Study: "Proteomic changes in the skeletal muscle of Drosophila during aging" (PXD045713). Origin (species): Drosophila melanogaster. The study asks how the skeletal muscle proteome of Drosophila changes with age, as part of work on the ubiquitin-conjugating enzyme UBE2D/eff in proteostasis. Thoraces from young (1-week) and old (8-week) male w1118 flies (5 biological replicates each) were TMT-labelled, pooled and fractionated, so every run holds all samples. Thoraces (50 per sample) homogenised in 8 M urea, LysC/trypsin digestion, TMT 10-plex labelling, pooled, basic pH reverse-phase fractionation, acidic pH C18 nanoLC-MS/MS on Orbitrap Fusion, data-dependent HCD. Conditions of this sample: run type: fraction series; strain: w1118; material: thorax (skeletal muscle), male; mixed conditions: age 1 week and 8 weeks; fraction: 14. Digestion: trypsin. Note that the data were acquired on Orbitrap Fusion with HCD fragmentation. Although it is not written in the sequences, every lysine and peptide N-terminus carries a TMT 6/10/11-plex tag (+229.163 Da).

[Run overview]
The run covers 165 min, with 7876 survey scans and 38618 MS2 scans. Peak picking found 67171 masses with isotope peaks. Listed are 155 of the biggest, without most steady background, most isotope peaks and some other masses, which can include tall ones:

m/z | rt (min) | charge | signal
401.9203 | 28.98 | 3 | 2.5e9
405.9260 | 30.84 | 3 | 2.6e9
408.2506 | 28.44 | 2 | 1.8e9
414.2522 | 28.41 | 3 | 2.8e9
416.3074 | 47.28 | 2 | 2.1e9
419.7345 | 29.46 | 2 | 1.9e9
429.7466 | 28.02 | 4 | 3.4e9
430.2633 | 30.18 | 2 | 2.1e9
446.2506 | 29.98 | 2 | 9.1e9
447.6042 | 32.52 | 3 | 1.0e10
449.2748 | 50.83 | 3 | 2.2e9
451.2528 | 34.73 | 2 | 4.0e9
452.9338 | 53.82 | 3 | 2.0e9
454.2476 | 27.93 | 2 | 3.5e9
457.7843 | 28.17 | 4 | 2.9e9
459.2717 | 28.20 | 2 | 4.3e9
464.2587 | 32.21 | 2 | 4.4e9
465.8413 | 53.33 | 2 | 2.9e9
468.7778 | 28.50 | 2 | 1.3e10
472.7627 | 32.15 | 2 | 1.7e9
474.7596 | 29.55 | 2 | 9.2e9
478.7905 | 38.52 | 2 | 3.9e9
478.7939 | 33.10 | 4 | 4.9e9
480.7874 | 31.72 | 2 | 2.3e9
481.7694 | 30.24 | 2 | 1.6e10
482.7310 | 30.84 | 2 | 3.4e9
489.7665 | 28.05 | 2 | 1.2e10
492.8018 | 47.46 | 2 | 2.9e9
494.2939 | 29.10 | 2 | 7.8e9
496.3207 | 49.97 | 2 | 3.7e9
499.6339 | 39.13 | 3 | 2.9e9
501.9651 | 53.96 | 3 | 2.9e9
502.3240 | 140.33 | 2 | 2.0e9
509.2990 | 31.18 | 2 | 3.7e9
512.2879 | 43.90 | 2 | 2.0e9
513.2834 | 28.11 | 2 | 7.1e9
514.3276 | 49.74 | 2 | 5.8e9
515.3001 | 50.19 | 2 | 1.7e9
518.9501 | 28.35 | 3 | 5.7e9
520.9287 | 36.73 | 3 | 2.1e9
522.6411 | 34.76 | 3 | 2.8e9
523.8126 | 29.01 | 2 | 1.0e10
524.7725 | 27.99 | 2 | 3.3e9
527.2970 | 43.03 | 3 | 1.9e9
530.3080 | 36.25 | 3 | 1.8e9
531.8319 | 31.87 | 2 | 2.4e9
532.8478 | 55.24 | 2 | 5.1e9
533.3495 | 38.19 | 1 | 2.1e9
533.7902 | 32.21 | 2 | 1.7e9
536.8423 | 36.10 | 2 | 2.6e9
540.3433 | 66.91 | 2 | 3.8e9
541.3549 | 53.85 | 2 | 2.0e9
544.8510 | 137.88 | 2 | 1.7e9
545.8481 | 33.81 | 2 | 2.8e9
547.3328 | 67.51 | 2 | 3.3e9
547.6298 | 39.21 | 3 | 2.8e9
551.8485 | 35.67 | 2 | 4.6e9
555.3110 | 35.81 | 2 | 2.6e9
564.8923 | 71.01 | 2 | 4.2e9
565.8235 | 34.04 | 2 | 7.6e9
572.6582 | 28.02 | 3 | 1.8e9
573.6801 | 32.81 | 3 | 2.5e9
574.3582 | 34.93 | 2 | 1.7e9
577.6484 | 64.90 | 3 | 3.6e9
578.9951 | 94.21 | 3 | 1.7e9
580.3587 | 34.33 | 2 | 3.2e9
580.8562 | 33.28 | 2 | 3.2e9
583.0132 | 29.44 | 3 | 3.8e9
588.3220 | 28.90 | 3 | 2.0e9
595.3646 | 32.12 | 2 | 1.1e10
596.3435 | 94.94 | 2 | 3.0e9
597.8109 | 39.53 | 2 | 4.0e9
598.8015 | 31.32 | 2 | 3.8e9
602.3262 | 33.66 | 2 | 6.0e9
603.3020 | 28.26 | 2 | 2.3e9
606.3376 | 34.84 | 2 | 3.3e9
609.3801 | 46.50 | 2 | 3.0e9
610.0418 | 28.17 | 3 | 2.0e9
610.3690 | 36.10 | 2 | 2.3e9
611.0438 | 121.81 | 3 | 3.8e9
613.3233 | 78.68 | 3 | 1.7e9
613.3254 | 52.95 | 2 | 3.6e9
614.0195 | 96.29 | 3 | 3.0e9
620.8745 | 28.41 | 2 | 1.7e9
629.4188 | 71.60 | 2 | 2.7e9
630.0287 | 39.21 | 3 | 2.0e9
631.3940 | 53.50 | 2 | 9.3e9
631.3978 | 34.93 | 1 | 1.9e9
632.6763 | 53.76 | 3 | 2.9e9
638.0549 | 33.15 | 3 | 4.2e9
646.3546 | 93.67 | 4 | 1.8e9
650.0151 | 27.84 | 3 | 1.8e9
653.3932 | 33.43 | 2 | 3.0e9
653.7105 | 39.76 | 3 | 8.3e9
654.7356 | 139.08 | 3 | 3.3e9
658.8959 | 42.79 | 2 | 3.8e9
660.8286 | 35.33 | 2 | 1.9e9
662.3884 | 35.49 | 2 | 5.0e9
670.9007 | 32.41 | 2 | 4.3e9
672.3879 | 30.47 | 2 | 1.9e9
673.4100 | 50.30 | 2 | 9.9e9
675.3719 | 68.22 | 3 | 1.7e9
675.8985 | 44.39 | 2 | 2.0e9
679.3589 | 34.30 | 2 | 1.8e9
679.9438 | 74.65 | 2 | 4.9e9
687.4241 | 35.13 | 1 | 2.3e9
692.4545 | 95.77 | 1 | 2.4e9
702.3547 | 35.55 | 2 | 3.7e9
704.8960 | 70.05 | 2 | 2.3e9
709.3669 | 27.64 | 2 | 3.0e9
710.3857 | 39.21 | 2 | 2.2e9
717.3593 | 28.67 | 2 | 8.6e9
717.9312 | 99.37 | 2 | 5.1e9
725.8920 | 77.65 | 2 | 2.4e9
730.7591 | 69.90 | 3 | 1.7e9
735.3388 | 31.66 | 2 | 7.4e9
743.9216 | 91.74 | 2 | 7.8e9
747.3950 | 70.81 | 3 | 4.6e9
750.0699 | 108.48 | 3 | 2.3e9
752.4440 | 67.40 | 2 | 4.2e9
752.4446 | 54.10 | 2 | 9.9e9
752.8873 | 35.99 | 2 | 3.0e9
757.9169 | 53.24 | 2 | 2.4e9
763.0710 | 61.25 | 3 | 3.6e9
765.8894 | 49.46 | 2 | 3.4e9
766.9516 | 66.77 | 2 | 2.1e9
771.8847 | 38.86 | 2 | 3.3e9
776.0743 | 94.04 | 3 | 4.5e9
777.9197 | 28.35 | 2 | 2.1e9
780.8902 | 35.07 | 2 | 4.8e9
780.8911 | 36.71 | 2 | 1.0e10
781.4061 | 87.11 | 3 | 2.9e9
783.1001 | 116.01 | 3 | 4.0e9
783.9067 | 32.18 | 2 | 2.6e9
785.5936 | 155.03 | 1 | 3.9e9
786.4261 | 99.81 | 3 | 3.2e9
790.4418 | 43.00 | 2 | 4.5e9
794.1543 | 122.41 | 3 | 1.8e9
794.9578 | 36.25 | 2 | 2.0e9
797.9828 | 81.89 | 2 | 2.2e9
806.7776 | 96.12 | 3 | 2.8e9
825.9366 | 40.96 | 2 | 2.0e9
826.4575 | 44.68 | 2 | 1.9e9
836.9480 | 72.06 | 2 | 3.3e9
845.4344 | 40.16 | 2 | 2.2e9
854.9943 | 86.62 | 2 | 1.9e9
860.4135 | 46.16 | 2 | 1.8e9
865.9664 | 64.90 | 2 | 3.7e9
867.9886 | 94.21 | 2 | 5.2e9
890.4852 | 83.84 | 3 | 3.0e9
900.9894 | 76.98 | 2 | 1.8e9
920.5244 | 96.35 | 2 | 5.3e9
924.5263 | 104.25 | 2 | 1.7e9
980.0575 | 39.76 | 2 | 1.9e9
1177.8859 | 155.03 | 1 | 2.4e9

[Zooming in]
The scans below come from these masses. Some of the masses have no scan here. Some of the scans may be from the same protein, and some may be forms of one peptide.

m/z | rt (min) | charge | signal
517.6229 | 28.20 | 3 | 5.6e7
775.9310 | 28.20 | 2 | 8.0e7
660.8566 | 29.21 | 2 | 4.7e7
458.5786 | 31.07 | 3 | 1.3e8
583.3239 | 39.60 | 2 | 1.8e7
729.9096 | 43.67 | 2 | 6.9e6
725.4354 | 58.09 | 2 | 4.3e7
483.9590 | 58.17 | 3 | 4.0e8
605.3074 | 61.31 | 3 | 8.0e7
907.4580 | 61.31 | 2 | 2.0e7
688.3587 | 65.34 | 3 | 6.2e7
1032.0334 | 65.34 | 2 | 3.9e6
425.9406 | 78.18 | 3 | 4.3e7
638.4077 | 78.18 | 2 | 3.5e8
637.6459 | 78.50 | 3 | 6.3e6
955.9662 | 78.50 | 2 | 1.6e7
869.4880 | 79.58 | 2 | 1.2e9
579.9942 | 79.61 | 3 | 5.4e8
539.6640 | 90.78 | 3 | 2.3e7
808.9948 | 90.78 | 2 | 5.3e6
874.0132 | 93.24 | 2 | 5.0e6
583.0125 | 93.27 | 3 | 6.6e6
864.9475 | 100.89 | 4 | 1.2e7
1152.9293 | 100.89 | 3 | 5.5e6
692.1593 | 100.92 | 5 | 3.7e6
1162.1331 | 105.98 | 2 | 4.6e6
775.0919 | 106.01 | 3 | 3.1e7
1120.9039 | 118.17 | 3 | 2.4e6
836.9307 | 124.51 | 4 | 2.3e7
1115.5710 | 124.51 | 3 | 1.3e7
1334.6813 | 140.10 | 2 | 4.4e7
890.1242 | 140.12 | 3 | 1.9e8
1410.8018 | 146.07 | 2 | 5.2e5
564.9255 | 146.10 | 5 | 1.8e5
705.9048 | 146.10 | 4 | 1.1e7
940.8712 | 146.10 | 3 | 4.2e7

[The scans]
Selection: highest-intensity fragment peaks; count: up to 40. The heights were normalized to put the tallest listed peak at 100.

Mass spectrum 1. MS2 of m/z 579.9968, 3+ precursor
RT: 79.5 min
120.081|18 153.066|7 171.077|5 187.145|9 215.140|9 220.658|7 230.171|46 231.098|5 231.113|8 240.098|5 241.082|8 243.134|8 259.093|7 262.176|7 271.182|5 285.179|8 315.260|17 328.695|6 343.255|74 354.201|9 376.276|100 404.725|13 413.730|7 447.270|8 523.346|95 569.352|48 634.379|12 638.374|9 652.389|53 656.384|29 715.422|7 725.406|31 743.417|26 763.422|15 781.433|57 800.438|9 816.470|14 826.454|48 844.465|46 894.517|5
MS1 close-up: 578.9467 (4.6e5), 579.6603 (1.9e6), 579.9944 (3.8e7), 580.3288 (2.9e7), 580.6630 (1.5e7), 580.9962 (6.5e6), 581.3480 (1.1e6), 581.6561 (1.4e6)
Top hit: LPESSTIEEFK [firm]
Peak labels:
- 376.276: y1
- 523.346: y2
- 343.255: b1
- 781.433: y4
- 652.389: y3
- 569.352: b3
- 826.454: b6-H2O
- 230.171: whole tag
- 844.465: b6
- 725.406: b5-H2O
- 656.384: b4
- 743.417: b5
- 120.081: imm F
- 315.260: a1
- 763.422: y4-H2O
- 816.470: a6
- 634.379: y3-H2O
- 187.145: int TI-CO
- 215.140: int TI
- 638.374: b4-H2O
- 241.082: int EE-H2O
- 243.134: int IE
- 259.093: int EE
- 262.176: y2 2+
- 715.422: a5
- 894.517: y5
- 231.098: int EE-CO

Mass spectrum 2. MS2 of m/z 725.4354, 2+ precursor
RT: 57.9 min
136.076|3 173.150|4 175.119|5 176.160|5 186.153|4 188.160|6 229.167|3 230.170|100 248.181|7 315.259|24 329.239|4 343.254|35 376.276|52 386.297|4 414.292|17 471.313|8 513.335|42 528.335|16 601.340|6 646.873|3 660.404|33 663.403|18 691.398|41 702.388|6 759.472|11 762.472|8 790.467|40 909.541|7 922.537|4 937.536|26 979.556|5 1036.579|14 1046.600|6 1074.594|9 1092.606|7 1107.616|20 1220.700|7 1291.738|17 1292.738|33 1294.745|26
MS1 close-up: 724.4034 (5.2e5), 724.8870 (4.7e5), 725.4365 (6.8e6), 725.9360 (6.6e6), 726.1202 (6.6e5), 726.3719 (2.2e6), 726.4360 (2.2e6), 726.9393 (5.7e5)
Top hit: LAGGYVFHK [firm]
Peak labels:
- 230.170: whole tag
- 376.276: y1
- 513.335: y2
- 691.398: b5
- 790.467: b6
- 343.254: b1
- 660.404: y3
- 937.536: b7
- 315.259: a1
- 1107.616: y8
- 663.403: a5
- 414.292: b2
- 528.335: b4
- 1036.579: y7
- 759.472: y4
- 1074.594: b8
- 762.472: a6
- 471.313: b3
- 909.541: a7
- 1046.600: a8
- 979.556: y6
- 386.297: a2
- 922.537: y5
- 136.076: imm Y

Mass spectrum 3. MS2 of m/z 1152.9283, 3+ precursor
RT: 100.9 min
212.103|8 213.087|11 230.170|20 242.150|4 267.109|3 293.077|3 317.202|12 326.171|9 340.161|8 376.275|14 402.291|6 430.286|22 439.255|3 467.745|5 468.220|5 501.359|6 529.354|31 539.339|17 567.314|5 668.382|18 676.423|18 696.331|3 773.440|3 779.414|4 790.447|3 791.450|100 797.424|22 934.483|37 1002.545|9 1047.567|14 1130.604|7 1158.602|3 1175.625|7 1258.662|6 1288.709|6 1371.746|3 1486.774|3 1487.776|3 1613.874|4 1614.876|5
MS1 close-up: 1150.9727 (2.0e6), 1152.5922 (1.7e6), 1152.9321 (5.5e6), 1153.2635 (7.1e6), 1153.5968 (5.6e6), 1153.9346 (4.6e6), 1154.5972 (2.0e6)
Top hit: SLVFDPNQQLDENNPDILQIHEEYK [firm]
Peak labels:
- 791.450: b5
- 934.483: y5
- 529.354: b3
- 430.286: b2
- 797.424: y4
- 230.170: whole tag
- 668.382: y3
- 676.423: b4
- 539.339: y2
- 376.275: y1
- 1047.567: y6
- 317.202: b1
- 213.087: int DP
- 1002.545: b7
- 326.171: int PDI
- 340.161: int PNQ
- 212.103: int PN
- 1130.604: b8
- 1175.625: y7
- 501.359: a3
- 1288.709: y8
- 1258.662: b9
- 402.291: a2
- 1614.876: y11 13C
- 467.745: y5 2+
- 567.314: int PDILQ
- 468.220: int PNQQ
- 1613.874: y11
- 779.414: y4-H2O
- 242.150: int QL
- 696.331: int PNQQLD
- 267.109: int HE
- 1158.602: y7-NH3
- 773.440: b5-H2O
- 439.255: int PDIL
- 1371.746: b10
- 1486.774: b11
- 1487.776: b11 13C

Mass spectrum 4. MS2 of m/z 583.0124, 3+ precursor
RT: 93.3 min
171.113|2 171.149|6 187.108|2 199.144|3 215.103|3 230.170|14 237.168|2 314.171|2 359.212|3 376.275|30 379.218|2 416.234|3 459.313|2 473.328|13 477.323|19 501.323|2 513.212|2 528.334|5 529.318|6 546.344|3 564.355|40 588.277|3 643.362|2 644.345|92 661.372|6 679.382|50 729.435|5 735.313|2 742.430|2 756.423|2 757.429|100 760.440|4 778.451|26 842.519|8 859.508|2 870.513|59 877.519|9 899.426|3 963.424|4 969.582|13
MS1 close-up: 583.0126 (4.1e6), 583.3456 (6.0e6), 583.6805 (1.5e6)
Top hit: EGIDLIVVDSTK [firm]
Peak labels:
- 757.429: b5
- 644.345: b4
- 870.513: b6
- 679.382: y4
- 564.355: y3
- 376.275: y1
- 778.451: y5
- 477.323: y2
- 230.170: whole tag
- 969.582: b7
- 877.519: y6
- 842.519: a6
- 661.372: y4-H2O
- 171.149: int VV-CO
- 529.318: b3
- 729.435: a5
- 760.440: y5-H2O
- 215.103: int VD
- 546.344: y3-H2O
- 416.234: b2
- 199.144: int VV
- 359.212: b1
- 314.171: int VVD
- 501.323: a3
- 459.313: y2-H2O
- 171.113: int GI
- 187.108: int VD-CO
- 859.508: y6-H2O

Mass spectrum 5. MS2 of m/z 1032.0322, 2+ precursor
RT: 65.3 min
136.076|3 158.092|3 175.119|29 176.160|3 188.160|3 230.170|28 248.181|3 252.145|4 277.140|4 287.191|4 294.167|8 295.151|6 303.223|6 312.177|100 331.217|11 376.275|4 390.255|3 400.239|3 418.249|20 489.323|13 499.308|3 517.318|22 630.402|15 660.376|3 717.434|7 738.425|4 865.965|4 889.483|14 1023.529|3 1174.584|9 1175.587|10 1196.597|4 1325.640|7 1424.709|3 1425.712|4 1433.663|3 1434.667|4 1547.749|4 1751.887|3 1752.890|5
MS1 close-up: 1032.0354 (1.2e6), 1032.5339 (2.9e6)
Top hit: TSVLSGDSGYEVVLDHR [firm]
Peak labels:
- 312.177: y2
- 175.119: y1
- 230.170: whole tag
- 517.318: b3
- 418.249: b2
- 630.402: b4
- 889.483: b7
- 489.323: a3
- 331.217: b1
- 1175.587: y10 13C
- 1174.584: y10
- 294.167: y2-H2O
- 1325.640: b11
- 717.434: b5
- 295.151: y2-NH3
- 303.223: a1
- 1752.890: b15 13C
- 1434.667: y13 13C
- 1425.712: b12 13C
- 1196.597: b10
- 738.425: y6
- 390.255: a2
- 499.308: b3-H2O
- 400.239: b2-H2O
- 1424.709: b12
- 1433.663: y13
- 158.092: y1-NH3
- 136.076: imm Y
- 1751.887: b15
- 1023.529: p-NH3 2+

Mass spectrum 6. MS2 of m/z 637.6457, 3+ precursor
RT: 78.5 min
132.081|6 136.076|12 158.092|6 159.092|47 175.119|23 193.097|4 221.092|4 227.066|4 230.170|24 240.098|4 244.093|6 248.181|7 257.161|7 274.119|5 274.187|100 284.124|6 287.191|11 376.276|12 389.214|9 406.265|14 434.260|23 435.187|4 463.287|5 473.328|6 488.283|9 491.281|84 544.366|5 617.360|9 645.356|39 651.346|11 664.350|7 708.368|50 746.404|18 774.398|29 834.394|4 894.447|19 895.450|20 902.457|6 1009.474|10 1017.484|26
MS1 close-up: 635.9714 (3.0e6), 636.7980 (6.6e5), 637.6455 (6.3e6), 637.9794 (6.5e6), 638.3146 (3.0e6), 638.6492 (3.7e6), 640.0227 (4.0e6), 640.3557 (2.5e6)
Top hit: GFGPGEQDWGYVDVR [firm]
Peak labels:
- 274.187: y2
- 491.281: b3
- 708.368: y6
- 159.092: imm W
- 645.356: b5
- 774.398: b6
- 1017.484: b8
- 230.170: whole tag
- 175.119: y1
- 434.260: b2
- 895.450: y7 13C
- 894.447: y7
- 746.404: a6
- 406.265: a2
- 136.076: imm Y
- 651.346: y5
- 287.191: b1
- 1009.474: y8
- 389.214: y3
- 488.283: y4
- 617.360: a5
- 257.161: y2-NH3
- 284.124: int PGE
- 244.093: int QD
- 158.092: y1-NH3
- 902.457: b7
- 463.287: a3
- 221.092: int GY
- 193.097: int GY-CO
- 435.187: int GYVD

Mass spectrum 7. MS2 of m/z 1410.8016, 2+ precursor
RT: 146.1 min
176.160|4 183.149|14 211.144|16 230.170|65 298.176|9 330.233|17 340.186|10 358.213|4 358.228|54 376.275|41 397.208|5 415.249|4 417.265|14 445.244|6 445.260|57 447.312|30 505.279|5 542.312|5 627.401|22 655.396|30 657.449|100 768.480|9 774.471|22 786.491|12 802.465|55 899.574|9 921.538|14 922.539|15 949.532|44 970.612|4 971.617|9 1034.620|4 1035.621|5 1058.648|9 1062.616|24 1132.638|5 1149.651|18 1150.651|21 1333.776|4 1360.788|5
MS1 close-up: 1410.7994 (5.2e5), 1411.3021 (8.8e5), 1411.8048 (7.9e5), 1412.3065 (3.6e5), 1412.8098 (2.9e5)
Top hit: QSPIFFISPIEGFASALEPLAK [firm]
Peak labels:
- 657.449: y4
- 230.170: whole tag
- 445.260: b2
- 802.465: b5
- 358.228: b1
- 949.532: b6
- 376.275: y1
- 447.312: y2
- 655.396: b4
- 1062.616: b7
- 627.401: a4
- 774.471: a5
- 1150.651: b8 13C
- 1149.651: b8
- 330.233: a1
- 211.144: int PI
- 922.539: a6 13C
- 183.149: int PI-CO
- 921.538: a6
- 417.265: a2
- 786.491: y5
- 340.186: int PIE
- 899.574: y6
- 298.176: int SPI
- 768.480: y5-H2O
- 445.244: int SPIF
- 505.279: int PIFF
- 397.208: int PIEG
- 1035.621: a7 13C
- 542.312: b3
- 358.213: int PIF
- 970.612: y7
- 1034.620: a7

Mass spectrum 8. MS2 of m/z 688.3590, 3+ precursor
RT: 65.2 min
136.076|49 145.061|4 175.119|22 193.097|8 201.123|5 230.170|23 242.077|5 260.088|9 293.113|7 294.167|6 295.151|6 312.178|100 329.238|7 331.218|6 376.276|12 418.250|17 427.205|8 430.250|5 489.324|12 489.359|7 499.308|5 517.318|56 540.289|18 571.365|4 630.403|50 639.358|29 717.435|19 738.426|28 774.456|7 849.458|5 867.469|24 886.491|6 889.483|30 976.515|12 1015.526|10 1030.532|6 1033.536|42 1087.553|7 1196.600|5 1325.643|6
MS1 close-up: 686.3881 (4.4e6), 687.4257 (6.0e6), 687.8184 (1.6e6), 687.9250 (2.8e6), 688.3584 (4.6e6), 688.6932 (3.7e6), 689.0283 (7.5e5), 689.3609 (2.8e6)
The same neutral mass as scan 5, in a different charge state and at about the same time. Recurring here: scan 5's b4, b5, b7, b10, b11, y1, y2 and y6.
Top hit: TSVLSGDSGYEVVLDHR [firm]
Peak labels:
- 312.178: y2
- 517.318: b3
- 630.403: b4
- 136.076: imm Y
- 1033.536: b9
- 889.483: b7
- 639.358: y5
- 738.426: y6
- 867.469: y7
- 230.170: whole tag
- 175.119: y1
- 717.435: b5
- 540.289: y4
- 418.250: b2
- 489.324: a3
- 976.515: b8
- 1015.526: b9-H2O
- 260.088: int SGD
- 427.205: y3
- 774.456: b6
- 1087.553: y9
- 293.113: int YE
- 331.218: b1
- 295.151: y2-NH3
- 294.167: y2-H2O
- 1030.532: y8
- 1325.643: b11
- 849.458: y7-H2O
- 242.077: int SGD-H2O
- 499.308: b3-H2O
- 201.123: int LS
- 1196.600: b10
- 145.061: int SG

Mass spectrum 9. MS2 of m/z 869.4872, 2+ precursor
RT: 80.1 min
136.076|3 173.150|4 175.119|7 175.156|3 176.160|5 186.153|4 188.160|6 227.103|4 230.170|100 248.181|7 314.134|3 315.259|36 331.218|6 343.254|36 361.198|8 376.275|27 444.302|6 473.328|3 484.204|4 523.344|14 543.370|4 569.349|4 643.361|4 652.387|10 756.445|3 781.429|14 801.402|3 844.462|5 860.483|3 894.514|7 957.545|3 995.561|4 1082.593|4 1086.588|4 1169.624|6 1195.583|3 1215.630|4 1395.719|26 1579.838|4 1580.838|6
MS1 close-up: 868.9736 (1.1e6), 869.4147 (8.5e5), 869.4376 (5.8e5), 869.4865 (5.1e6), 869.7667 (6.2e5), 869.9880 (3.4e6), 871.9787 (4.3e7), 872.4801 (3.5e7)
The same neutral mass as scan 1, at another charge. Shared peaks include that scan's b1, b3, b6, y1, y2, y3, y4 and y5.
Top hit: LPESSTIEEFK [firm]
Peak labels:
- 230.170: whole tag
- 343.254: b1
- 315.259: a1
- 376.275: y1
- 1395.719: y10
- 523.344: y2
- 781.429: y4
- 652.387: y3
- 894.514: y5
- 1169.624: y8
- 844.462: b6
- 1086.588: b8
- 995.561: y6
- 1215.630: b9
- 569.349: b3
- 227.103: int PE
- 1082.593: y7
- 314.134: int PES
- 860.483: p-H2O 2+
- 957.545: b7

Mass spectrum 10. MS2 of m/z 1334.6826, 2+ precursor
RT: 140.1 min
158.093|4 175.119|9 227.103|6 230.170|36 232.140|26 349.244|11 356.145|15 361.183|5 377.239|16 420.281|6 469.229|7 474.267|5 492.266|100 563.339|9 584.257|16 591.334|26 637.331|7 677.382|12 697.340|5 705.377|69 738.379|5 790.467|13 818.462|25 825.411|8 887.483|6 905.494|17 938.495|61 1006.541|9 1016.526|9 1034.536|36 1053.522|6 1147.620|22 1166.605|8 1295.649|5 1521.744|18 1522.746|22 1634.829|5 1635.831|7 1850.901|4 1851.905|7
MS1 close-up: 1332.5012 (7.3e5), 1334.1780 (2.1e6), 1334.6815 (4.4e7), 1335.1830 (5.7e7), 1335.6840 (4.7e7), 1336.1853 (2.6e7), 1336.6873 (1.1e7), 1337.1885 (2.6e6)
Top hit: FDVNISELPEEIDLSTYIEGR [firm]
Peak labels:
- 492.266: b2
- 705.377: b4
- 938.495: y8
- 230.170: whole tag
- 1034.536: b7
- 232.140: y2
- 591.334: b3
- 818.462: b5
- 1147.620: b8
- 1522.746: y13 13C
- 1521.744: y13
- 905.494: b6
- 377.239: b1
- 584.257: int PEEID
- 356.145: int PEE
- 790.467: a5
- 677.382: a4
- 349.244: a1
- 1006.541: a7
- 175.119: y1
- 1016.526: b7-H2O
- 563.339: a3
- 825.411: y7
- 1166.605: y10
- 1851.905: y16 13C
- 1635.831: y14 13C
- 469.229: int ELPE
- 637.331: y5
- 227.103: int PE
- 887.483: b6-H2O
- 1053.522: y9
- 361.183: y3
- 1634.829: y14
- 1295.649: y11
- 738.379: y6
- 697.340: int PEEIDL
- 474.267: y4
- 158.093: y1-NH3
- 1850.901: y16

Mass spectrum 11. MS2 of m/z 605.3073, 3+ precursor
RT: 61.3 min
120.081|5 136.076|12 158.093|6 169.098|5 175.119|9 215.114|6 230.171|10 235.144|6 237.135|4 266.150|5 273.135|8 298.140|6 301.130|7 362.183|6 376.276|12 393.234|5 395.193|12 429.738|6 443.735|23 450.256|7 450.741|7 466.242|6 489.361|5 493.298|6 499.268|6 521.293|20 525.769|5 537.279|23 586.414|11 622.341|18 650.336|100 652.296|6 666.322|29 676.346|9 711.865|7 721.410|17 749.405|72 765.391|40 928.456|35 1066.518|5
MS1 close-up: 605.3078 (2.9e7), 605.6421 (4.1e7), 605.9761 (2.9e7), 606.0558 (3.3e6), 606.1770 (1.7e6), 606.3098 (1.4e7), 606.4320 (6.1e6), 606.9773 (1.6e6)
Top hit: YGAEVHYVEASFGR [firm]
Peak labels:
- 650.336: b4
- 749.405: b5
- 765.391: y7
- 928.456: y8
- 666.322: y6
- 537.279: y5
- 443.735: b6 2+
- 521.293: b3
- 622.341: a4
- 721.410: a5
- 136.076: imm Y
- 230.171: whole tag
- 175.119: y1
- 273.135: int HY-CO
- 301.130: int HY
- 450.256: b2
- 466.242: y4
- 215.114: y2-NH3
- 362.183: y3-NH3
- 499.268: int VHYV
- 493.298: a3
- 158.093: y1-NH3
- 393.234: b1
- 120.081: imm F
- 237.135: int VH

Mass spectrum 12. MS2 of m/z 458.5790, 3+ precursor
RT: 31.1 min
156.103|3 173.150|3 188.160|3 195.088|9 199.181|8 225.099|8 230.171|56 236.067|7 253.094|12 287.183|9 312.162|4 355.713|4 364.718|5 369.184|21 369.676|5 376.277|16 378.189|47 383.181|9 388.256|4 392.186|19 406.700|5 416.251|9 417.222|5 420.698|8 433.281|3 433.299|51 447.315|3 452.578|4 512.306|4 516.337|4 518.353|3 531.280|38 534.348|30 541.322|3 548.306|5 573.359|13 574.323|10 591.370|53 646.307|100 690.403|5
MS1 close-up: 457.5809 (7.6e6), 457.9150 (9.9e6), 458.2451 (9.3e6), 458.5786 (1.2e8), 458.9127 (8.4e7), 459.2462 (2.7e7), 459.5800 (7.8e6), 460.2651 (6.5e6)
Top hit: WDDHGTGK [firm]
Peak labels:
- 646.307: b3
- 230.171: whole tag
- 591.370: y4
- 433.299: y2
- 531.280: b2
- 534.348: y3
- 392.186: b4 2+
- 376.277: y1
- 573.359: y4-H2O
- 253.094: int DH
- 383.181: b4-H2O 2+
- 287.183: y4-H2O 2+
- 195.088: int HG
- 416.251: b1
- 225.099: int DH-CO
- 420.698: b5 2+
- 364.718: y5 2+
- 452.578: p-H2O 3+
- 355.713: y5-H2O 2+
- 388.256: a1
- 516.337: y3-H2O

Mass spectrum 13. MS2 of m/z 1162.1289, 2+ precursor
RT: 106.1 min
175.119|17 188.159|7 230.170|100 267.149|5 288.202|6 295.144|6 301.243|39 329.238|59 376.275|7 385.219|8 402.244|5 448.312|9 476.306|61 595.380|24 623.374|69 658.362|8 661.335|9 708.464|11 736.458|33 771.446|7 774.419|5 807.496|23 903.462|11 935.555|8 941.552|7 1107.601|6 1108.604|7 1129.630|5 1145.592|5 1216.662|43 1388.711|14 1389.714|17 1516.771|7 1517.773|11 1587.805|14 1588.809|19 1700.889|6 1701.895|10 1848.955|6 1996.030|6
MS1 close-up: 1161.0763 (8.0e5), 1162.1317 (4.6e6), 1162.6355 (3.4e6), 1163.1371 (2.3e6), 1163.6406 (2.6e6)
Top hit: VFFIAQGDSSTGIIQQNIR [firm]
Peak labels:
- 230.170: whole tag
- 623.374: b3
- 476.306: b2
- 329.238: b1
- 1216.662: y11
- 301.243: a1
- 736.458: b4
- 595.380: a3
- 807.496: b5
- 1588.809: y15 13C
- 175.119: y1
- 1389.714: y13 13C
- 1587.805: y15
- 1388.711: y13
- 1517.773: y14 13C
- 708.464: a4
- 1701.895: y16 13C
- 448.312: a2
- 935.555: b6
- 658.362: y5
- 385.219: y3-NH3
- 1108.604: b8 13C
- 771.446: y6
- 1516.771: y14
- 941.552: y8
- 1107.601: b8
- 1700.889: y16
- 295.144: int FF
- 288.202: y2
- 1129.630: y10
- 402.244: y3
- 267.149: int FF-CO

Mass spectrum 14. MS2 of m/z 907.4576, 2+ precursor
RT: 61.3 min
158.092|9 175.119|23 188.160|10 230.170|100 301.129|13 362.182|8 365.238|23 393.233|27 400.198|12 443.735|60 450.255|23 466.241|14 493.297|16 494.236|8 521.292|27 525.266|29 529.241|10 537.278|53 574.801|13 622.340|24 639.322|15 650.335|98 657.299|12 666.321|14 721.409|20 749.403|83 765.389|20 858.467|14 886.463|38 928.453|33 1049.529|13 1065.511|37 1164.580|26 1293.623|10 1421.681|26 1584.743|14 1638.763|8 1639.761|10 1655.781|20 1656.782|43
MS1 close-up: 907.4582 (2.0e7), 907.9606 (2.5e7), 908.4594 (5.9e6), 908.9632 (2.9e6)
Same neutral mass as scan 11, in a different charge state and at about the same time. Recurring here: scan 11's b4, b5, y1, y4, y5, y6, y7 and y8.
Top hit: YGAEVHYVEASFGR [firm]
Peak labels:
- 230.170: whole tag
- 650.335: b4
- 749.403: b5
- 537.278: y5
- 886.463: b6
- 1065.511: y9
- 928.453: y8
- 525.266: b7 2+
- 521.292: b3
- 393.233: b1
- 1421.681: y13
- 1164.580: y10
- 622.340: a4
- 450.255: b2
- 175.119: y1
- 365.238: a1
- 721.409: a5
- 765.389: y7
- 493.297: a3
- 639.322: b9 2+
- 466.241: y4
- 666.321: y6
- 858.467: a6
- 574.801: b8 2+
- 1049.529: b7
- 301.129: int HY
- 400.198: int VHY
- 529.241: int EVHY
- 1293.623: y11
- 158.092: y1-NH3
- 362.182: y3-NH3

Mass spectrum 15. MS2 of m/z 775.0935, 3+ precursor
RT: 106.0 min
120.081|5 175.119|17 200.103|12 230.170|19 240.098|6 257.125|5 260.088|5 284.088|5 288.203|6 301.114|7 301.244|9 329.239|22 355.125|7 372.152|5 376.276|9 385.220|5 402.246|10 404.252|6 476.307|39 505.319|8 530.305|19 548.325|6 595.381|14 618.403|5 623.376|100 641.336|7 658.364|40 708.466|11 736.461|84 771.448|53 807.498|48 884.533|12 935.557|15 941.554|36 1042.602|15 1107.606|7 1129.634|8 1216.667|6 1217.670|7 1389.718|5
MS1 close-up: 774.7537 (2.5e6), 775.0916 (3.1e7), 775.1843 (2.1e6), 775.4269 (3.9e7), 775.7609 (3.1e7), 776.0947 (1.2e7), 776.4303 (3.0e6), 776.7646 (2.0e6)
The same neutral mass as scan 13, in a different charge state and at about the same time. The peaks in common include scan 13's y1, y2, y3, y5, y6, y8, y10 and y11.
Top hit: VFFIAQGDSSTGIIQQNIR [firm]
Peak labels:
- 623.376: b3
- 736.461: b4
- 771.448: y6
- 807.498: b5
- 658.364: y5
- 476.307: b2
- 941.554: y8
- 329.239: b1
- 530.305: y4
- 230.170: whole tag
- 175.119: y1
- 1042.602: y9
- 935.557: b6
- 595.381: a3
- 884.533: y7
- 200.103: int AQ
- 708.466: a4
- 402.246: y3
- 301.244: a1
- 1129.634: y10
- 1107.606: b8
- 301.114: int QGD
- 641.336: y5-NH3
- 1217.670: y11 13C
- 1216.667: y11
- 288.203: y2
- 120.081: imm F
- 257.125: int QQ
- 385.220: y3-NH3
- 372.152: int AQGD
- 260.088: int GDS

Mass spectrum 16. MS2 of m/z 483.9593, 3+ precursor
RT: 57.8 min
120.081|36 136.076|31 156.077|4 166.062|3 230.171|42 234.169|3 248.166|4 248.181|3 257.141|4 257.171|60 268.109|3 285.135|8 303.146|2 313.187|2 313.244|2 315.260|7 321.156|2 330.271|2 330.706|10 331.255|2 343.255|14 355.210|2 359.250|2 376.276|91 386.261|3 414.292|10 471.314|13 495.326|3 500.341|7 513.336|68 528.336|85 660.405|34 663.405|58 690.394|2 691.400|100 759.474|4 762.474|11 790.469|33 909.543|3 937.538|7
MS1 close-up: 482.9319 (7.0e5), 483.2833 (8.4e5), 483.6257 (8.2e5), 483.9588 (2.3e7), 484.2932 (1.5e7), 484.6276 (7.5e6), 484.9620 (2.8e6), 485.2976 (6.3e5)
Same neutral mass as scan 2, at another charge and at about the same time. Shared peaks include scan 2's b4, b5, b6, b7, y1, y2, y3 and y4.
Top hit: LAGGYVFHK [firm]
Peak labels:
- 691.400: b5
- 376.276: y1
- 528.336: b4
- 513.336: y2
- 257.171: y2 2+
- 663.405: a5
- 230.171: whole tag
- 120.081: imm F
- 660.405: y3
- 790.469: b6
- 136.076: imm Y
- 343.255: b1
- 471.314: b3
- 762.474: a6
- 330.706: y3 2+
- 414.292: b2
- 285.135: int FH
- 937.538: b7
- 315.260: a1
- 500.341: a4
- 257.141: int FH-CO
- 759.474: y4
- 909.543: a7
- 495.326: y2-H2O
- 359.250: y1-NH3

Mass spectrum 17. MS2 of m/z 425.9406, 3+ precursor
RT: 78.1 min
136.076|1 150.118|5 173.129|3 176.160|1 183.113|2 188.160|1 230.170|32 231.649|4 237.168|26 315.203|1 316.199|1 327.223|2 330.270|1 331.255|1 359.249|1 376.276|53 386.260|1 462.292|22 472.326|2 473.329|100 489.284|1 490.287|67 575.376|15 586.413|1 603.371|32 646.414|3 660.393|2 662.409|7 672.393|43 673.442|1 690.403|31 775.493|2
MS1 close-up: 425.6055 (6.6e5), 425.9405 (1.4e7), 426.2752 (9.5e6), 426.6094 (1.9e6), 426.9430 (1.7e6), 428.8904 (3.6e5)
Top hit: PYISLPK [good]
Peak labels:
- 473.329: y2
- 490.287: b2
- 376.276: y1
- 672.393: b4-H2O
- 230.170: whole tag
- 603.371: b3
- 690.403: b4
- 237.168: y2 2+
- 462.292: a2
- 575.376: a3
- 662.409: a4
- 327.223: b1
- 673.442: y4
- 136.076: imm Y
- 586.413: y3
- 359.249: y1-NH3

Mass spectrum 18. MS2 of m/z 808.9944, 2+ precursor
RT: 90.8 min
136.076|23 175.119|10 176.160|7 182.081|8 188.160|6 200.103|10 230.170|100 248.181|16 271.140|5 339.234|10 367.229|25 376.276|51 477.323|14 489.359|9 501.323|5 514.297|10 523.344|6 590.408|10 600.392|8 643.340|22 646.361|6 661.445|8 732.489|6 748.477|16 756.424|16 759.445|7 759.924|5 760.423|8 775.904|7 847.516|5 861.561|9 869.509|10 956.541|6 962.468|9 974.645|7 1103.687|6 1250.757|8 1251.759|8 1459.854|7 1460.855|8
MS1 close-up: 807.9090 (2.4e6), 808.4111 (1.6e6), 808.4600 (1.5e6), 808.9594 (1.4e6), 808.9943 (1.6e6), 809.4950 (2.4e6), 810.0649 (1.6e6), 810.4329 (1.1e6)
Top hit: HFELLSALTK [firm]
Peak labels:
- 230.170: whole tag
- 376.276: y1
- 367.229: b1
- 643.340: b3
- 756.424: b4
- 748.477: y5
- 477.323: y2
- 869.509: b5
- 514.297: b2
- 590.408: y3
- 339.234: a1
- 861.561: y6
- 1251.759: y9 13C
- 661.445: y4
- 1250.757: y9
- 974.645: y7
- 1103.687: y8
- 956.541: b6

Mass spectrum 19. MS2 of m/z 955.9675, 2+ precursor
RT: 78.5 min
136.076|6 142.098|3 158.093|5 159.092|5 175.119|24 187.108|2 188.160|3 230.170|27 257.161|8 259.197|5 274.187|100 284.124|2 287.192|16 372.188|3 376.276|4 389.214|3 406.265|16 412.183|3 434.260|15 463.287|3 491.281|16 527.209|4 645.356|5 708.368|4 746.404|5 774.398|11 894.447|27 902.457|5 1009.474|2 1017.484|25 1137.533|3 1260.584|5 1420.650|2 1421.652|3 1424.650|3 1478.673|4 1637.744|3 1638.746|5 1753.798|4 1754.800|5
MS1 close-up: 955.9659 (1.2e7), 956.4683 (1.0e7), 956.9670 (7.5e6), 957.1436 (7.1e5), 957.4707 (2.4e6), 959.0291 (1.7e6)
The same neutral mass as scan 6, in a different charge state and at about the same time. The peaks in common include that scan's b7, b8, y1, y2, y3, y6, y7 and y8.
Top hit: GFGPGEQDWGYVDVR [firm]
Peak labels:
- 274.187: y2
- 894.447: y7
- 230.170: whole tag
- 1017.484: b8
- 175.119: y1
- 491.281: b3
- 287.192: b1
- 406.265: a2
- 434.260: b2
- 774.398: b6
- 257.161: y2-NH3
- 136.076: imm Y
- 1260.584: b10
- 1638.746: b13 13C
- 746.404: a6
- 159.092: imm W
- 902.457: b7
- 158.093: y1-NH3
- 645.356: b5
- 259.197: a1
- 708.368: y6
- 527.209: int PGEQD
- 389.214: y3
- 1637.744: b13
- 1421.652: y12 13C
- 1137.533: y9
- 463.287: a3
- 372.188: y3-NH3
- 412.183: int PGEQ
- 284.124: int PGE
- 1420.650: y12
- 1009.474: y8

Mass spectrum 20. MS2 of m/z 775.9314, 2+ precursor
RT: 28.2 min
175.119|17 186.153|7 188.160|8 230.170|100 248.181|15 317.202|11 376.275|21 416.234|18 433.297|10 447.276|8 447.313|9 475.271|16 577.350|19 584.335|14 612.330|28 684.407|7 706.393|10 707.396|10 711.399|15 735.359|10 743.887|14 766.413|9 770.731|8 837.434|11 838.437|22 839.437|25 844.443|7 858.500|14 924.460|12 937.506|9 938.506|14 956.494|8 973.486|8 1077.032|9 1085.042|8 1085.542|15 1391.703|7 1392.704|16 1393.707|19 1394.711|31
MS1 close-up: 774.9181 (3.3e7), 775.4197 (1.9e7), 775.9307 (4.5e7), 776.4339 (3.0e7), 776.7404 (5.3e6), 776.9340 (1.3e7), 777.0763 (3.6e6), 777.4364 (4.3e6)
Top hit: SQTSVNASNGK [good]
Peak labels:
- 230.170: whole tag
- 376.275: y1
- 317.202: b1
- 433.297: y2

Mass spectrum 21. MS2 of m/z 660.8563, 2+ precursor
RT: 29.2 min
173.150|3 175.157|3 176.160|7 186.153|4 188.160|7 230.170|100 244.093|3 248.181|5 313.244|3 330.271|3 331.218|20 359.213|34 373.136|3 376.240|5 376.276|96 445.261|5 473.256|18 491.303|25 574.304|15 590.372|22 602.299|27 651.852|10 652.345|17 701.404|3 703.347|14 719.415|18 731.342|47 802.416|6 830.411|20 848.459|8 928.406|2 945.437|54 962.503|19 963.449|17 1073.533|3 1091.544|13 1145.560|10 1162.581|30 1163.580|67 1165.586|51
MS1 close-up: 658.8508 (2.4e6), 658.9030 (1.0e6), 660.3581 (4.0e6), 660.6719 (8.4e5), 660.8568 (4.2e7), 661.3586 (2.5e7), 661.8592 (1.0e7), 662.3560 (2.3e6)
Top hit: ENEEVDK [firm]
Peak labels:
- 230.170: whole tag
- 376.276: y1
- 945.437: b6
- 731.342: b4
- 359.213: b1
- 602.299: b3
- 491.303: y2
- 590.372: y3
- 830.411: b5
- 331.218: a1
- 962.503: y6
- 719.415: y4
- 473.256: b2
- 652.345: p-NH3 2+
- 574.304: a3
- 703.347: a4
- 651.852: p-H2O 2+
- 848.459: y5
- 802.416: a5
- 445.261: a2
- 373.136: int NEE
- 244.093: int NE
- 701.404: y4-H2O
- 928.406: b6-NH3

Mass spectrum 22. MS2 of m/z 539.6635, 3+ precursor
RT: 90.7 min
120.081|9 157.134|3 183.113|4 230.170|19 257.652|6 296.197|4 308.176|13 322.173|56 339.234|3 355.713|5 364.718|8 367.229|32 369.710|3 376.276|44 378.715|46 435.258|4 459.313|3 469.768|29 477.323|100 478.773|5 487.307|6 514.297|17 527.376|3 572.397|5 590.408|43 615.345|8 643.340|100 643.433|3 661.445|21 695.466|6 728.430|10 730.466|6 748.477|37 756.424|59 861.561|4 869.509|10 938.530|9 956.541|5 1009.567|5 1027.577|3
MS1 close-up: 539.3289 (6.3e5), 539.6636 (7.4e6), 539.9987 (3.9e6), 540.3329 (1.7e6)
The same neutral mass as scan 18, at another charge and at about the same time. The peaks in common include scan 18's b5, b6, y1, y2, y3, y4, y5 and y6.
Top hit: HFELLSALTK [firm]
Peak labels:
- 477.323: y2
- 643.340: b3
- 756.424: b4
- 322.173: b3 2+
- 378.715: b4 2+
- 376.276: y1
- 590.408: y3
- 748.477: y5
- 367.229: b1
- 469.768: b6-H2O 2+
- 661.445: y4
- 230.170: whole tag
- 514.297: b2
- 869.509: b5
- 728.430: a4
- 120.081: imm F
- 938.530: b6-H2O
- 615.345: a3
- 730.466: y5-H2O
- 257.652: b2 2+
- 956.541: b6
- 478.773: b6 2+
- 572.397: y3-H2O
- 1009.567: b7-H2O
- 861.561: y6
- 435.258: b5 2+
- 339.234: a1
- 459.313: y2-H2O
- 643.433: y4-H2O
- 369.710: b4-H2O 2+
- 1027.577: b7

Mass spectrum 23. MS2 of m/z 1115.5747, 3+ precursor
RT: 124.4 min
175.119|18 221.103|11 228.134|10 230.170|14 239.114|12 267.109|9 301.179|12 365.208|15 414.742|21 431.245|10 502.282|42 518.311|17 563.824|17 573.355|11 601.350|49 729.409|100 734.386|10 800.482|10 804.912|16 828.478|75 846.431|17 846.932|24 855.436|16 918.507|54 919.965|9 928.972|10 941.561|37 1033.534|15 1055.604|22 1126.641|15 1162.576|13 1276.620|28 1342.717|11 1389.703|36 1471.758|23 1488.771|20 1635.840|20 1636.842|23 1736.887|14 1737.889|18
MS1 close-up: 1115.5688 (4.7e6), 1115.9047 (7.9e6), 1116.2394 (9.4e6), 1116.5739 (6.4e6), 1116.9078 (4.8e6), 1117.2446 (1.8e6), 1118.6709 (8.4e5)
Top hit: GGSAVQVINASEEHTFVLNEDALSEVLMR [firm]
Peak labels:
- 729.409: b6
- 828.478: b7
- 918.507: y8
- 601.350: b5
- 502.282: b4
- 941.561: b8
- 1389.703: y12
- 1276.620: y11
- 846.932: b15-H2O 2+ 13C
- 1636.842: y14 13C
- 1471.758: b13
- 1055.604: b9
- 1488.771: y13
- 1635.840: y14
- 175.119: y1
- 1737.889: y15 13C
- 846.431: b15-H2O 2+
- 518.311: y4
- 804.912: b14 2+
- 855.436: b15 2+
- 1126.641: b10
- 1033.534: y9
- 1736.887: y15
- 230.170: whole tag
- 1162.576: y10
- 239.114: int HT
- 1342.717: b12
- 573.355: a5
- 221.103: int HT-H2O
- 928.972: b16 2+
- 734.386: y6
- 228.134: int VQ
- 431.245: b3
- 800.482: a7
- 267.109: int EH
- 919.965: b16-H2O 2+

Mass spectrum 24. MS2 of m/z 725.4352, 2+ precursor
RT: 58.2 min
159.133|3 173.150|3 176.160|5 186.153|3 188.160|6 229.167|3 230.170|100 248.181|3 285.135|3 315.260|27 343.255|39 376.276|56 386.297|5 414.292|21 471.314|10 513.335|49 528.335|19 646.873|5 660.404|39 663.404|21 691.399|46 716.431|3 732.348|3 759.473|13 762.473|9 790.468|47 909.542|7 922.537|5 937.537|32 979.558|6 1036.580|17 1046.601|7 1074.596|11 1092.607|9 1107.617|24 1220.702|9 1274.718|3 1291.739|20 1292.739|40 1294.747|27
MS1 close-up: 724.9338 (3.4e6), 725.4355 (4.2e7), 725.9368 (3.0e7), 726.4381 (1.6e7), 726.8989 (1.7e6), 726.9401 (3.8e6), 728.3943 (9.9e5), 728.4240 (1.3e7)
Same neutral mass as scan 16, at another charge and at about the same time. The peaks in common include that scan's b4, b5, b6, b7, y1, y2, y3 and y4.
Top hit: LAGGYVFHK [firm]
Peak labels:
- 230.170: whole tag
- 376.276: y1
- 513.335: y2
- 790.468: b6
- 691.399: b5
- 660.404: y3
- 343.255: b1
- 937.537: b7
- 315.260: a1
- 1107.617: y8
- 414.292: b2
- 663.404: a5
- 528.335: b4
- 1036.580: y7
- 759.473: y4
- 1074.596: b8
- 471.314: b3
- 762.473: a6
- 909.542: a7
- 1046.601: a8
- 979.558: y6
- 386.297: a2
- 922.537: y5
- 716.431: p-H2O 2+
- 285.135: int FH

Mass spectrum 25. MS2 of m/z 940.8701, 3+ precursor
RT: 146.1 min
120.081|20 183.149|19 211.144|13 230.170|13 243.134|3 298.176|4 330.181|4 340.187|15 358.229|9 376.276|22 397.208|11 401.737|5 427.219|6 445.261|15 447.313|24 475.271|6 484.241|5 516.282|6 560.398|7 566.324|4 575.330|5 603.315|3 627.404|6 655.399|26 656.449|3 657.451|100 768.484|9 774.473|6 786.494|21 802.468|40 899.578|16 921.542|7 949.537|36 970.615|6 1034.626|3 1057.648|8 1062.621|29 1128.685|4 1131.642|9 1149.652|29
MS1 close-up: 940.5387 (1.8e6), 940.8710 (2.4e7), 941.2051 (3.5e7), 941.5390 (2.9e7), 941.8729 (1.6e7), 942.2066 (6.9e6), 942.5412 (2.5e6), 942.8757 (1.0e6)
The same neutral mass as scan 7, in a different charge state and at about the same time. Shared peaks include that scan's b7, b8, y1, y2, y4, y5, y6 and y7.
Top hit: QSPIFFISPIEGFASALEPLAK [firm]
Peak labels:
- 657.451: y4
- 802.468: b5
- 949.537: b6
- 1062.621: b7
- 1149.652: b8
- 655.399: b4
- 447.313: y2
- 376.276: y1
- 786.494: y5
- 120.081: imm F
- 183.149: int PI-CO
- 899.578: y6
- 445.261: b2
- 340.187: int PIE
- 230.170: whole tag
- 211.144: int PI
- 397.208: int PIEG
- 358.229: b1
- 768.484: y5-H2O
- 1131.642: b8-H2O
- 1057.648: y8
- 560.398: y3
- 921.542: a6
- 627.404: a4
- 774.473: a5
- 970.615: y7
- 427.219: int SPIE
- 298.176: int SPI
- 1128.685: y9
- 1034.626: a7
- 243.134: int IE

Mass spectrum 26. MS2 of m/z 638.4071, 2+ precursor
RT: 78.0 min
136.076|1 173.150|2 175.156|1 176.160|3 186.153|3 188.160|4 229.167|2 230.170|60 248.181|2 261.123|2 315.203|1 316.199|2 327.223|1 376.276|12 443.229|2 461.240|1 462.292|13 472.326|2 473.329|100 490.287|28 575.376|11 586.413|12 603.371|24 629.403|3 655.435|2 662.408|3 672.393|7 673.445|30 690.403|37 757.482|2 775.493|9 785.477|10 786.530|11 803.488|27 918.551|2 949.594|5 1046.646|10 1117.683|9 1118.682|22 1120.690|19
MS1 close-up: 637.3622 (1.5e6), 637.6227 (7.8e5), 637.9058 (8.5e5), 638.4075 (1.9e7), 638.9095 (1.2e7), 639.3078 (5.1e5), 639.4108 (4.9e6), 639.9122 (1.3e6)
Same neutral mass as scan 17, in a different charge state and at about the same time. Recurring here: that scan's b1, b2, b3, b4, y1, y2, y3 and y4.
Top hit: PYISLPK [good]
Peak labels:
- 473.329: y2
- 230.170: whole tag
- 690.403: b4
- 673.445: y4
- 490.287: b2
- 803.488: b5
- 603.371: b3
- 462.292: a2
- 586.413: y3
- 376.276: y1
- 575.376: a3
- 786.530: y5
- 785.477: b5-H2O
- 775.493: a5
- 672.393: b4-H2O
- 949.594: y6
- 662.408: a4
- 629.403: p-H2O 2+
- 655.435: y4-H2O
- 327.223: b1
- 136.076: imm Y

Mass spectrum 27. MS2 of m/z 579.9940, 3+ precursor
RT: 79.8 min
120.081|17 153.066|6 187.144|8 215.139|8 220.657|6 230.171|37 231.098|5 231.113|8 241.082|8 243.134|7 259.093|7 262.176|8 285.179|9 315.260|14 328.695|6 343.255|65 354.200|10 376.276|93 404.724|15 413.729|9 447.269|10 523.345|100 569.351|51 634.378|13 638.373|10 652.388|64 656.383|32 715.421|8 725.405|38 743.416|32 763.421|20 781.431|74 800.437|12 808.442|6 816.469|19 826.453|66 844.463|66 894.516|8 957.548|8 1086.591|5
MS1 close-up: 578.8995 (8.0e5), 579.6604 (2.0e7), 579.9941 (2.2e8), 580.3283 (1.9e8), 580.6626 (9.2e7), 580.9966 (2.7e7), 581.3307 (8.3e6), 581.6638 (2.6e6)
The same neutral mass as scan 9, in a different charge state and at about the same time. The peaks in common include scan 9's b6, b7, b8, y1, y2, y3, y4 and y5.
Top hit: LPESSTIEEFK [firm]
Peak labels:
- 523.345: y2
- 376.276: y1
- 781.431: y4
- 826.453: b6-H2O
- 844.463: b6
- 343.255: b1
- 652.388: y3
- 569.351: b3
- 725.405: b5-H2O
- 230.171: whole tag
- 656.383: b4
- 743.416: b5
- 763.421: y4-H2O
- 816.469: a6
- 120.081: imm F
- 315.260: a1
- 634.378: y3-H2O
- 638.373: b4-H2O
- 894.516: y5
- 187.144: int TI-CO
- 957.548: b7
- 215.139: int TI
- 715.421: a5
- 262.176: y2 2+
- 241.082: int EE-H2O
- 243.134: int IE
- 259.093: int EE
- 231.098: int EE-CO
- 1086.591: b8

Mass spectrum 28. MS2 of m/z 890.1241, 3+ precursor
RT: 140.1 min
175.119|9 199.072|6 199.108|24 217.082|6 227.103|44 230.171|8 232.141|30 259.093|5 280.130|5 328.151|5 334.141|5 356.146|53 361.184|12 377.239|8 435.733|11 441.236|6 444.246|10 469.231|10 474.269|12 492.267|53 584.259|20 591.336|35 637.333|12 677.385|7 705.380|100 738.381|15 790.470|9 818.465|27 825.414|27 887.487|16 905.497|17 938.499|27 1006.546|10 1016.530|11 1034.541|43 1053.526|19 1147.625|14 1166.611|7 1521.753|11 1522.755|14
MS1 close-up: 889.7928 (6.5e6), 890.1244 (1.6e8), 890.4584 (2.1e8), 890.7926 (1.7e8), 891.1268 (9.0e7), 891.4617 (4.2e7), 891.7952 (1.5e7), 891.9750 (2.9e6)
The same neutral mass as scan 10, at another charge and at about the same time. The peaks in common include that scan's y4, y5, y6, y7, y8, y9, y10 and y13.
Top hit: FDVNISELPEEIDLSTYIEGR [firm]
Peak labels:
- 705.380: b4
- 492.267: b2
- 356.146: int PEE
- 227.103: int PE
- 1034.541: b7
- 591.336: b3
- 232.141: y2
- 938.499: y8
- 825.414: y7
- 818.465: b5
- 199.108: int PE-CO
- 584.259: int PEEID
- 1053.526: y9
- 905.497: b6
- 887.487: b6-H2O
- 738.381: y6
- 1522.755: y13 13C
- 1147.625: b8
- 361.184: y3
- 474.269: y4
- 637.333: y5
- 1016.530: b7-H2O
- 1521.753: y13
- 469.231: int ELPE
- 1006.546: a7
- 790.470: a5
- 175.119: y1
- 377.239: b1
- 230.171: whole tag
- 1166.611: y10
- 677.385: a4
- 217.082: int SE
- 199.072: int SE-H2O
- 259.093: int EE

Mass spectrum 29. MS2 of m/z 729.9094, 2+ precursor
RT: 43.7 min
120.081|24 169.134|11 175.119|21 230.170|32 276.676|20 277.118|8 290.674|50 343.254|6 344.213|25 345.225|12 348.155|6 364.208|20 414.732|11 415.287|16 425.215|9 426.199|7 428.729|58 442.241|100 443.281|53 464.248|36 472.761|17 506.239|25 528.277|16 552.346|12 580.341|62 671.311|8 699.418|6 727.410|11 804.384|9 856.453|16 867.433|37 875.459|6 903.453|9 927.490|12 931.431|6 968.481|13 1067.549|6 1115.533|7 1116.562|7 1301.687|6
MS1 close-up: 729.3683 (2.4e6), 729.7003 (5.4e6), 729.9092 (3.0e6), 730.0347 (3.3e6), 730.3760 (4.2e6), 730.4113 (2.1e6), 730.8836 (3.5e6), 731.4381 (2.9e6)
Top hit: ILENAQESAVR [good]
Peak labels:
- 230.170: whole tag
- 175.119: y1
- 345.225: y3
- 1116.562: y10
- 699.418: b4
- 343.254: b1
Probably mixed in: NVHFEAQVTPVNDPSM[+15.9949]R/3 at m/z 729.37, with b2 443.281, y4 506.239, b3 580.341, b4 727.410, b5 856.453, b6 927.490, y8 931.431

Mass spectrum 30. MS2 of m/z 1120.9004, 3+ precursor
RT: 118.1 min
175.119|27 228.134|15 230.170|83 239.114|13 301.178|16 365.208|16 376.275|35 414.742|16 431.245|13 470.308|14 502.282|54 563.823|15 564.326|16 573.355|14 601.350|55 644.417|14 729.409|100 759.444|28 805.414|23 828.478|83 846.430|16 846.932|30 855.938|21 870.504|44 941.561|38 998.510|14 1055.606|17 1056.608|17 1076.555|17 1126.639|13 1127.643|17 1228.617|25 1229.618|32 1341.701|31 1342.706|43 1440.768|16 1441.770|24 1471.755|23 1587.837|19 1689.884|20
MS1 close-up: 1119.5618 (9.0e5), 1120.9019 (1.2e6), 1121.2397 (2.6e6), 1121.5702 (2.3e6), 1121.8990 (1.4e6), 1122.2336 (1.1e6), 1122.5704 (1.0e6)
Against scan 23, this peptide measures about 15.98 Da heavier. Recurring here: that scan's b6, b7, b8, b9, b10, b12, b13 and y1.
Top hit: GGSAVQVINASEEHTFVLNEDALSEVLM[+15.9949]R [good]
Peak labels:
- 729.409: b6
- 828.478: b7
- 230.170: whole tag
- 601.350: b5
- 502.282: b4
- 870.504: y8-CH4SO
- 1342.706: b12
- 941.561: b8
- 1229.618: y11-CH4SO 13C
- 1341.701: y12-CH4SO
- 175.119: y1
- 1228.617: y11-CH4SO
- 1441.770: y13-CH4SO 13C
- 1471.755: b13
- 1587.837: y14-CH4SO
- 1056.608: b9 13C
- 1055.606: b9
- 1127.643: b10 13C
- 1440.768: y13-CH4SO
- 228.134: int VQ
- 573.355: a5
- 470.308: y4-CH4SO
- 1126.639: b10
- 239.114: int HT
- 431.245: b3

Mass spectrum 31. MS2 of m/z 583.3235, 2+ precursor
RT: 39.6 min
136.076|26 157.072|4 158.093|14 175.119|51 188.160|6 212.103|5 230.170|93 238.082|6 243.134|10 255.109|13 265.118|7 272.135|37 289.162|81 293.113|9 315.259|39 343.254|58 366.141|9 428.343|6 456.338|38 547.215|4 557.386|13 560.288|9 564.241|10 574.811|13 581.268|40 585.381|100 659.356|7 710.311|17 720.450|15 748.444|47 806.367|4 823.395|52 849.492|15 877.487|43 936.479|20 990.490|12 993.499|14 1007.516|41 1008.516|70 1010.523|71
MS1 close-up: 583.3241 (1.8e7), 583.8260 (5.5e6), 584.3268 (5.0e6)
Top hit: IIEYENR [firm]
Peak labels:
- 585.381: b3
- 230.170: whole tag
- 289.162: y2
- 343.254: b1
- 823.395: y6
- 175.119: y1
- 748.444: b4
- 877.487: b5
- 581.268: y4
- 315.259: a1
- 456.338: b2
- 272.135: y2-NH3
- 136.076: imm Y
- 710.311: y5
- 849.492: a5
- 720.450: a4
- 158.093: y1-NH3
- 557.386: a3
- 574.811: p-NH3 2+
- 243.134: int IE
- 564.241: y4-NH3
- 293.113: int EY
- 265.118: int EY-CO
- 428.343: a2
- 806.367: y6-NH3

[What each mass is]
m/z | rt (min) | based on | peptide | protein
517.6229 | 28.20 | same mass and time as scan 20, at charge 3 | SQTSVNASNGK | atl
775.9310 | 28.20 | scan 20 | SQTSVNASNGK | atl
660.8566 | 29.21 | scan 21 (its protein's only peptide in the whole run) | ENEEVDK | pix (rests on one peptide)
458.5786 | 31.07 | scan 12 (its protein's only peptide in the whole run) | WDDHGTGK | MIP03207p (Q9VG88) (rests on one peptide)
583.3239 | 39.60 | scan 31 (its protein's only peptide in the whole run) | IIEYENR | MICU1 (rests on one peptide)
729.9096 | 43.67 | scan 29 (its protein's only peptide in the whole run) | ILENAQESAVR | IP21282p (Q59DY1) (rests on one peptide)
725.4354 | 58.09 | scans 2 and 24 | LAGGYVFHK | Mlp84B
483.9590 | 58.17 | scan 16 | LAGGYVFHK | Mlp84B
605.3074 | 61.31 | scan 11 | YGAEVHYVEASFGR | Agxt
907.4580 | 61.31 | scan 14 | YGAEVHYVEASFGR | Agxt
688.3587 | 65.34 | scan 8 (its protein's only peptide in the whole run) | TSVLSGDSGYEVVLDHR | Lethal (2) k14505, isoform A (Q9VID7) (rests on one peptide)
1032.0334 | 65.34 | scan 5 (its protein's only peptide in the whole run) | TSVLSGDSGYEVVLDHR | Lethal (2) k14505, isoform A (Q9VID7) (rests on one peptide)
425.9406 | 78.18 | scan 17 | PYISLPK | -
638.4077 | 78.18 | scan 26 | PYISLPK | -
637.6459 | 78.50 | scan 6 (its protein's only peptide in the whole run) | GFGPGEQDWGYVDVR | Carboxypeptidase (Q9VJN0) (rests on one peptide)
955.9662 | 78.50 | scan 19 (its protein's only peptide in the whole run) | GFGPGEQDWGYVDVR | Carboxypeptidase (Q9VJN0) (rests on one peptide)
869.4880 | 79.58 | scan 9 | LPESSTIEEFK | FASN1
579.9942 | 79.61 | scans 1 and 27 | LPESSTIEEFK | FASN1
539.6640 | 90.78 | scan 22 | HFELLSALTK | FASN1
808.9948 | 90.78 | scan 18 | HFELLSALTK | FASN1
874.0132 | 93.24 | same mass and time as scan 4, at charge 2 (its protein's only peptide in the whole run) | EGIDLIVVDSTK | LD24381p1 (N0A2N3) (rests on one peptide)
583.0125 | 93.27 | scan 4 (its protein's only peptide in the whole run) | EGIDLIVVDSTK | LD24381p1 (N0A2N3) (rests on one peptide)
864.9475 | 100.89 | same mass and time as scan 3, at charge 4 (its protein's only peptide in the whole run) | SLVFDPNQQLDENNPDILQIHEEYK | Cilia- and flagella-associated protein 36 (Q9VFS4) (rests on one peptide)
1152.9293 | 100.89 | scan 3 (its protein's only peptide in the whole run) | SLVFDPNQQLDENNPDILQIHEEYK | Cilia- and flagella-associated protein 36 (Q9VFS4) (rests on one peptide)
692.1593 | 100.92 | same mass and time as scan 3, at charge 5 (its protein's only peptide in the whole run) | SLVFDPNQQLDENNPDILQIHEEYK | Cilia- and flagella-associated protein 36 (Q9VFS4) (rests on one peptide)
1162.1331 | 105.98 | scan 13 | VFFIAQGDSSTGIIQQNIR | Agxt
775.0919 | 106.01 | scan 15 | VFFIAQGDSSTGIIQQNIR | Agxt
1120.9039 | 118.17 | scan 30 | GGSAVQVINASEEHTFVLNEDALSEVLM[+15.9949]R | atl
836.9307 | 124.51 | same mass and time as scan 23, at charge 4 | GGSAVQVINASEEHTFVLNEDALSEVLMR | atl
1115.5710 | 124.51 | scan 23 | GGSAVQVINASEEHTFVLNEDALSEVLMR | atl
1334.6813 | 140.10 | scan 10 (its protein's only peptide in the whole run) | FDVNISELPEEIDLSTYIEGR | Hel25E (rests on one peptide)
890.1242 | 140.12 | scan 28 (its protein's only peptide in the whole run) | FDVNISELPEEIDLSTYIEGR | Hel25E (rests on one peptide)
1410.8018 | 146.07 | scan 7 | QSPIFFISPIEGFASALEPLAK | FASN1
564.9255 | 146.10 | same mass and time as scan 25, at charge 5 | QSPIFFISPIEGFASALEPLAK | FASN1
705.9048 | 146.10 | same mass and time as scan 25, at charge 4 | QSPIFFISPIEGFASALEPLAK | FASN1
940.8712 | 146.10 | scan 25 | QSPIFFISPIEGFASALEPLAK | FASN1

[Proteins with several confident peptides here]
- Scans 1, 7, 9, 18, 22, 25 and 27: 3 peptides of Fatty acid synthase (FASN1, B7Z001). These scans cover residues 151-161, 1195-1204 and 2284-2305 of its 2540 residues.
- Scans 11, 13, 14 and 15: 2 peptides of Alanine--glyoxylate aminotransferase (Agxt, Q9W3Z3). These scans cover residues 114-127 and 145-163 of its 394 residues.
- Scans 20, 23 and 30: 2 peptides of Atlastin (atl, Q9VC57). These scans cover residues 2-30 and 527-537 of its 541 residues.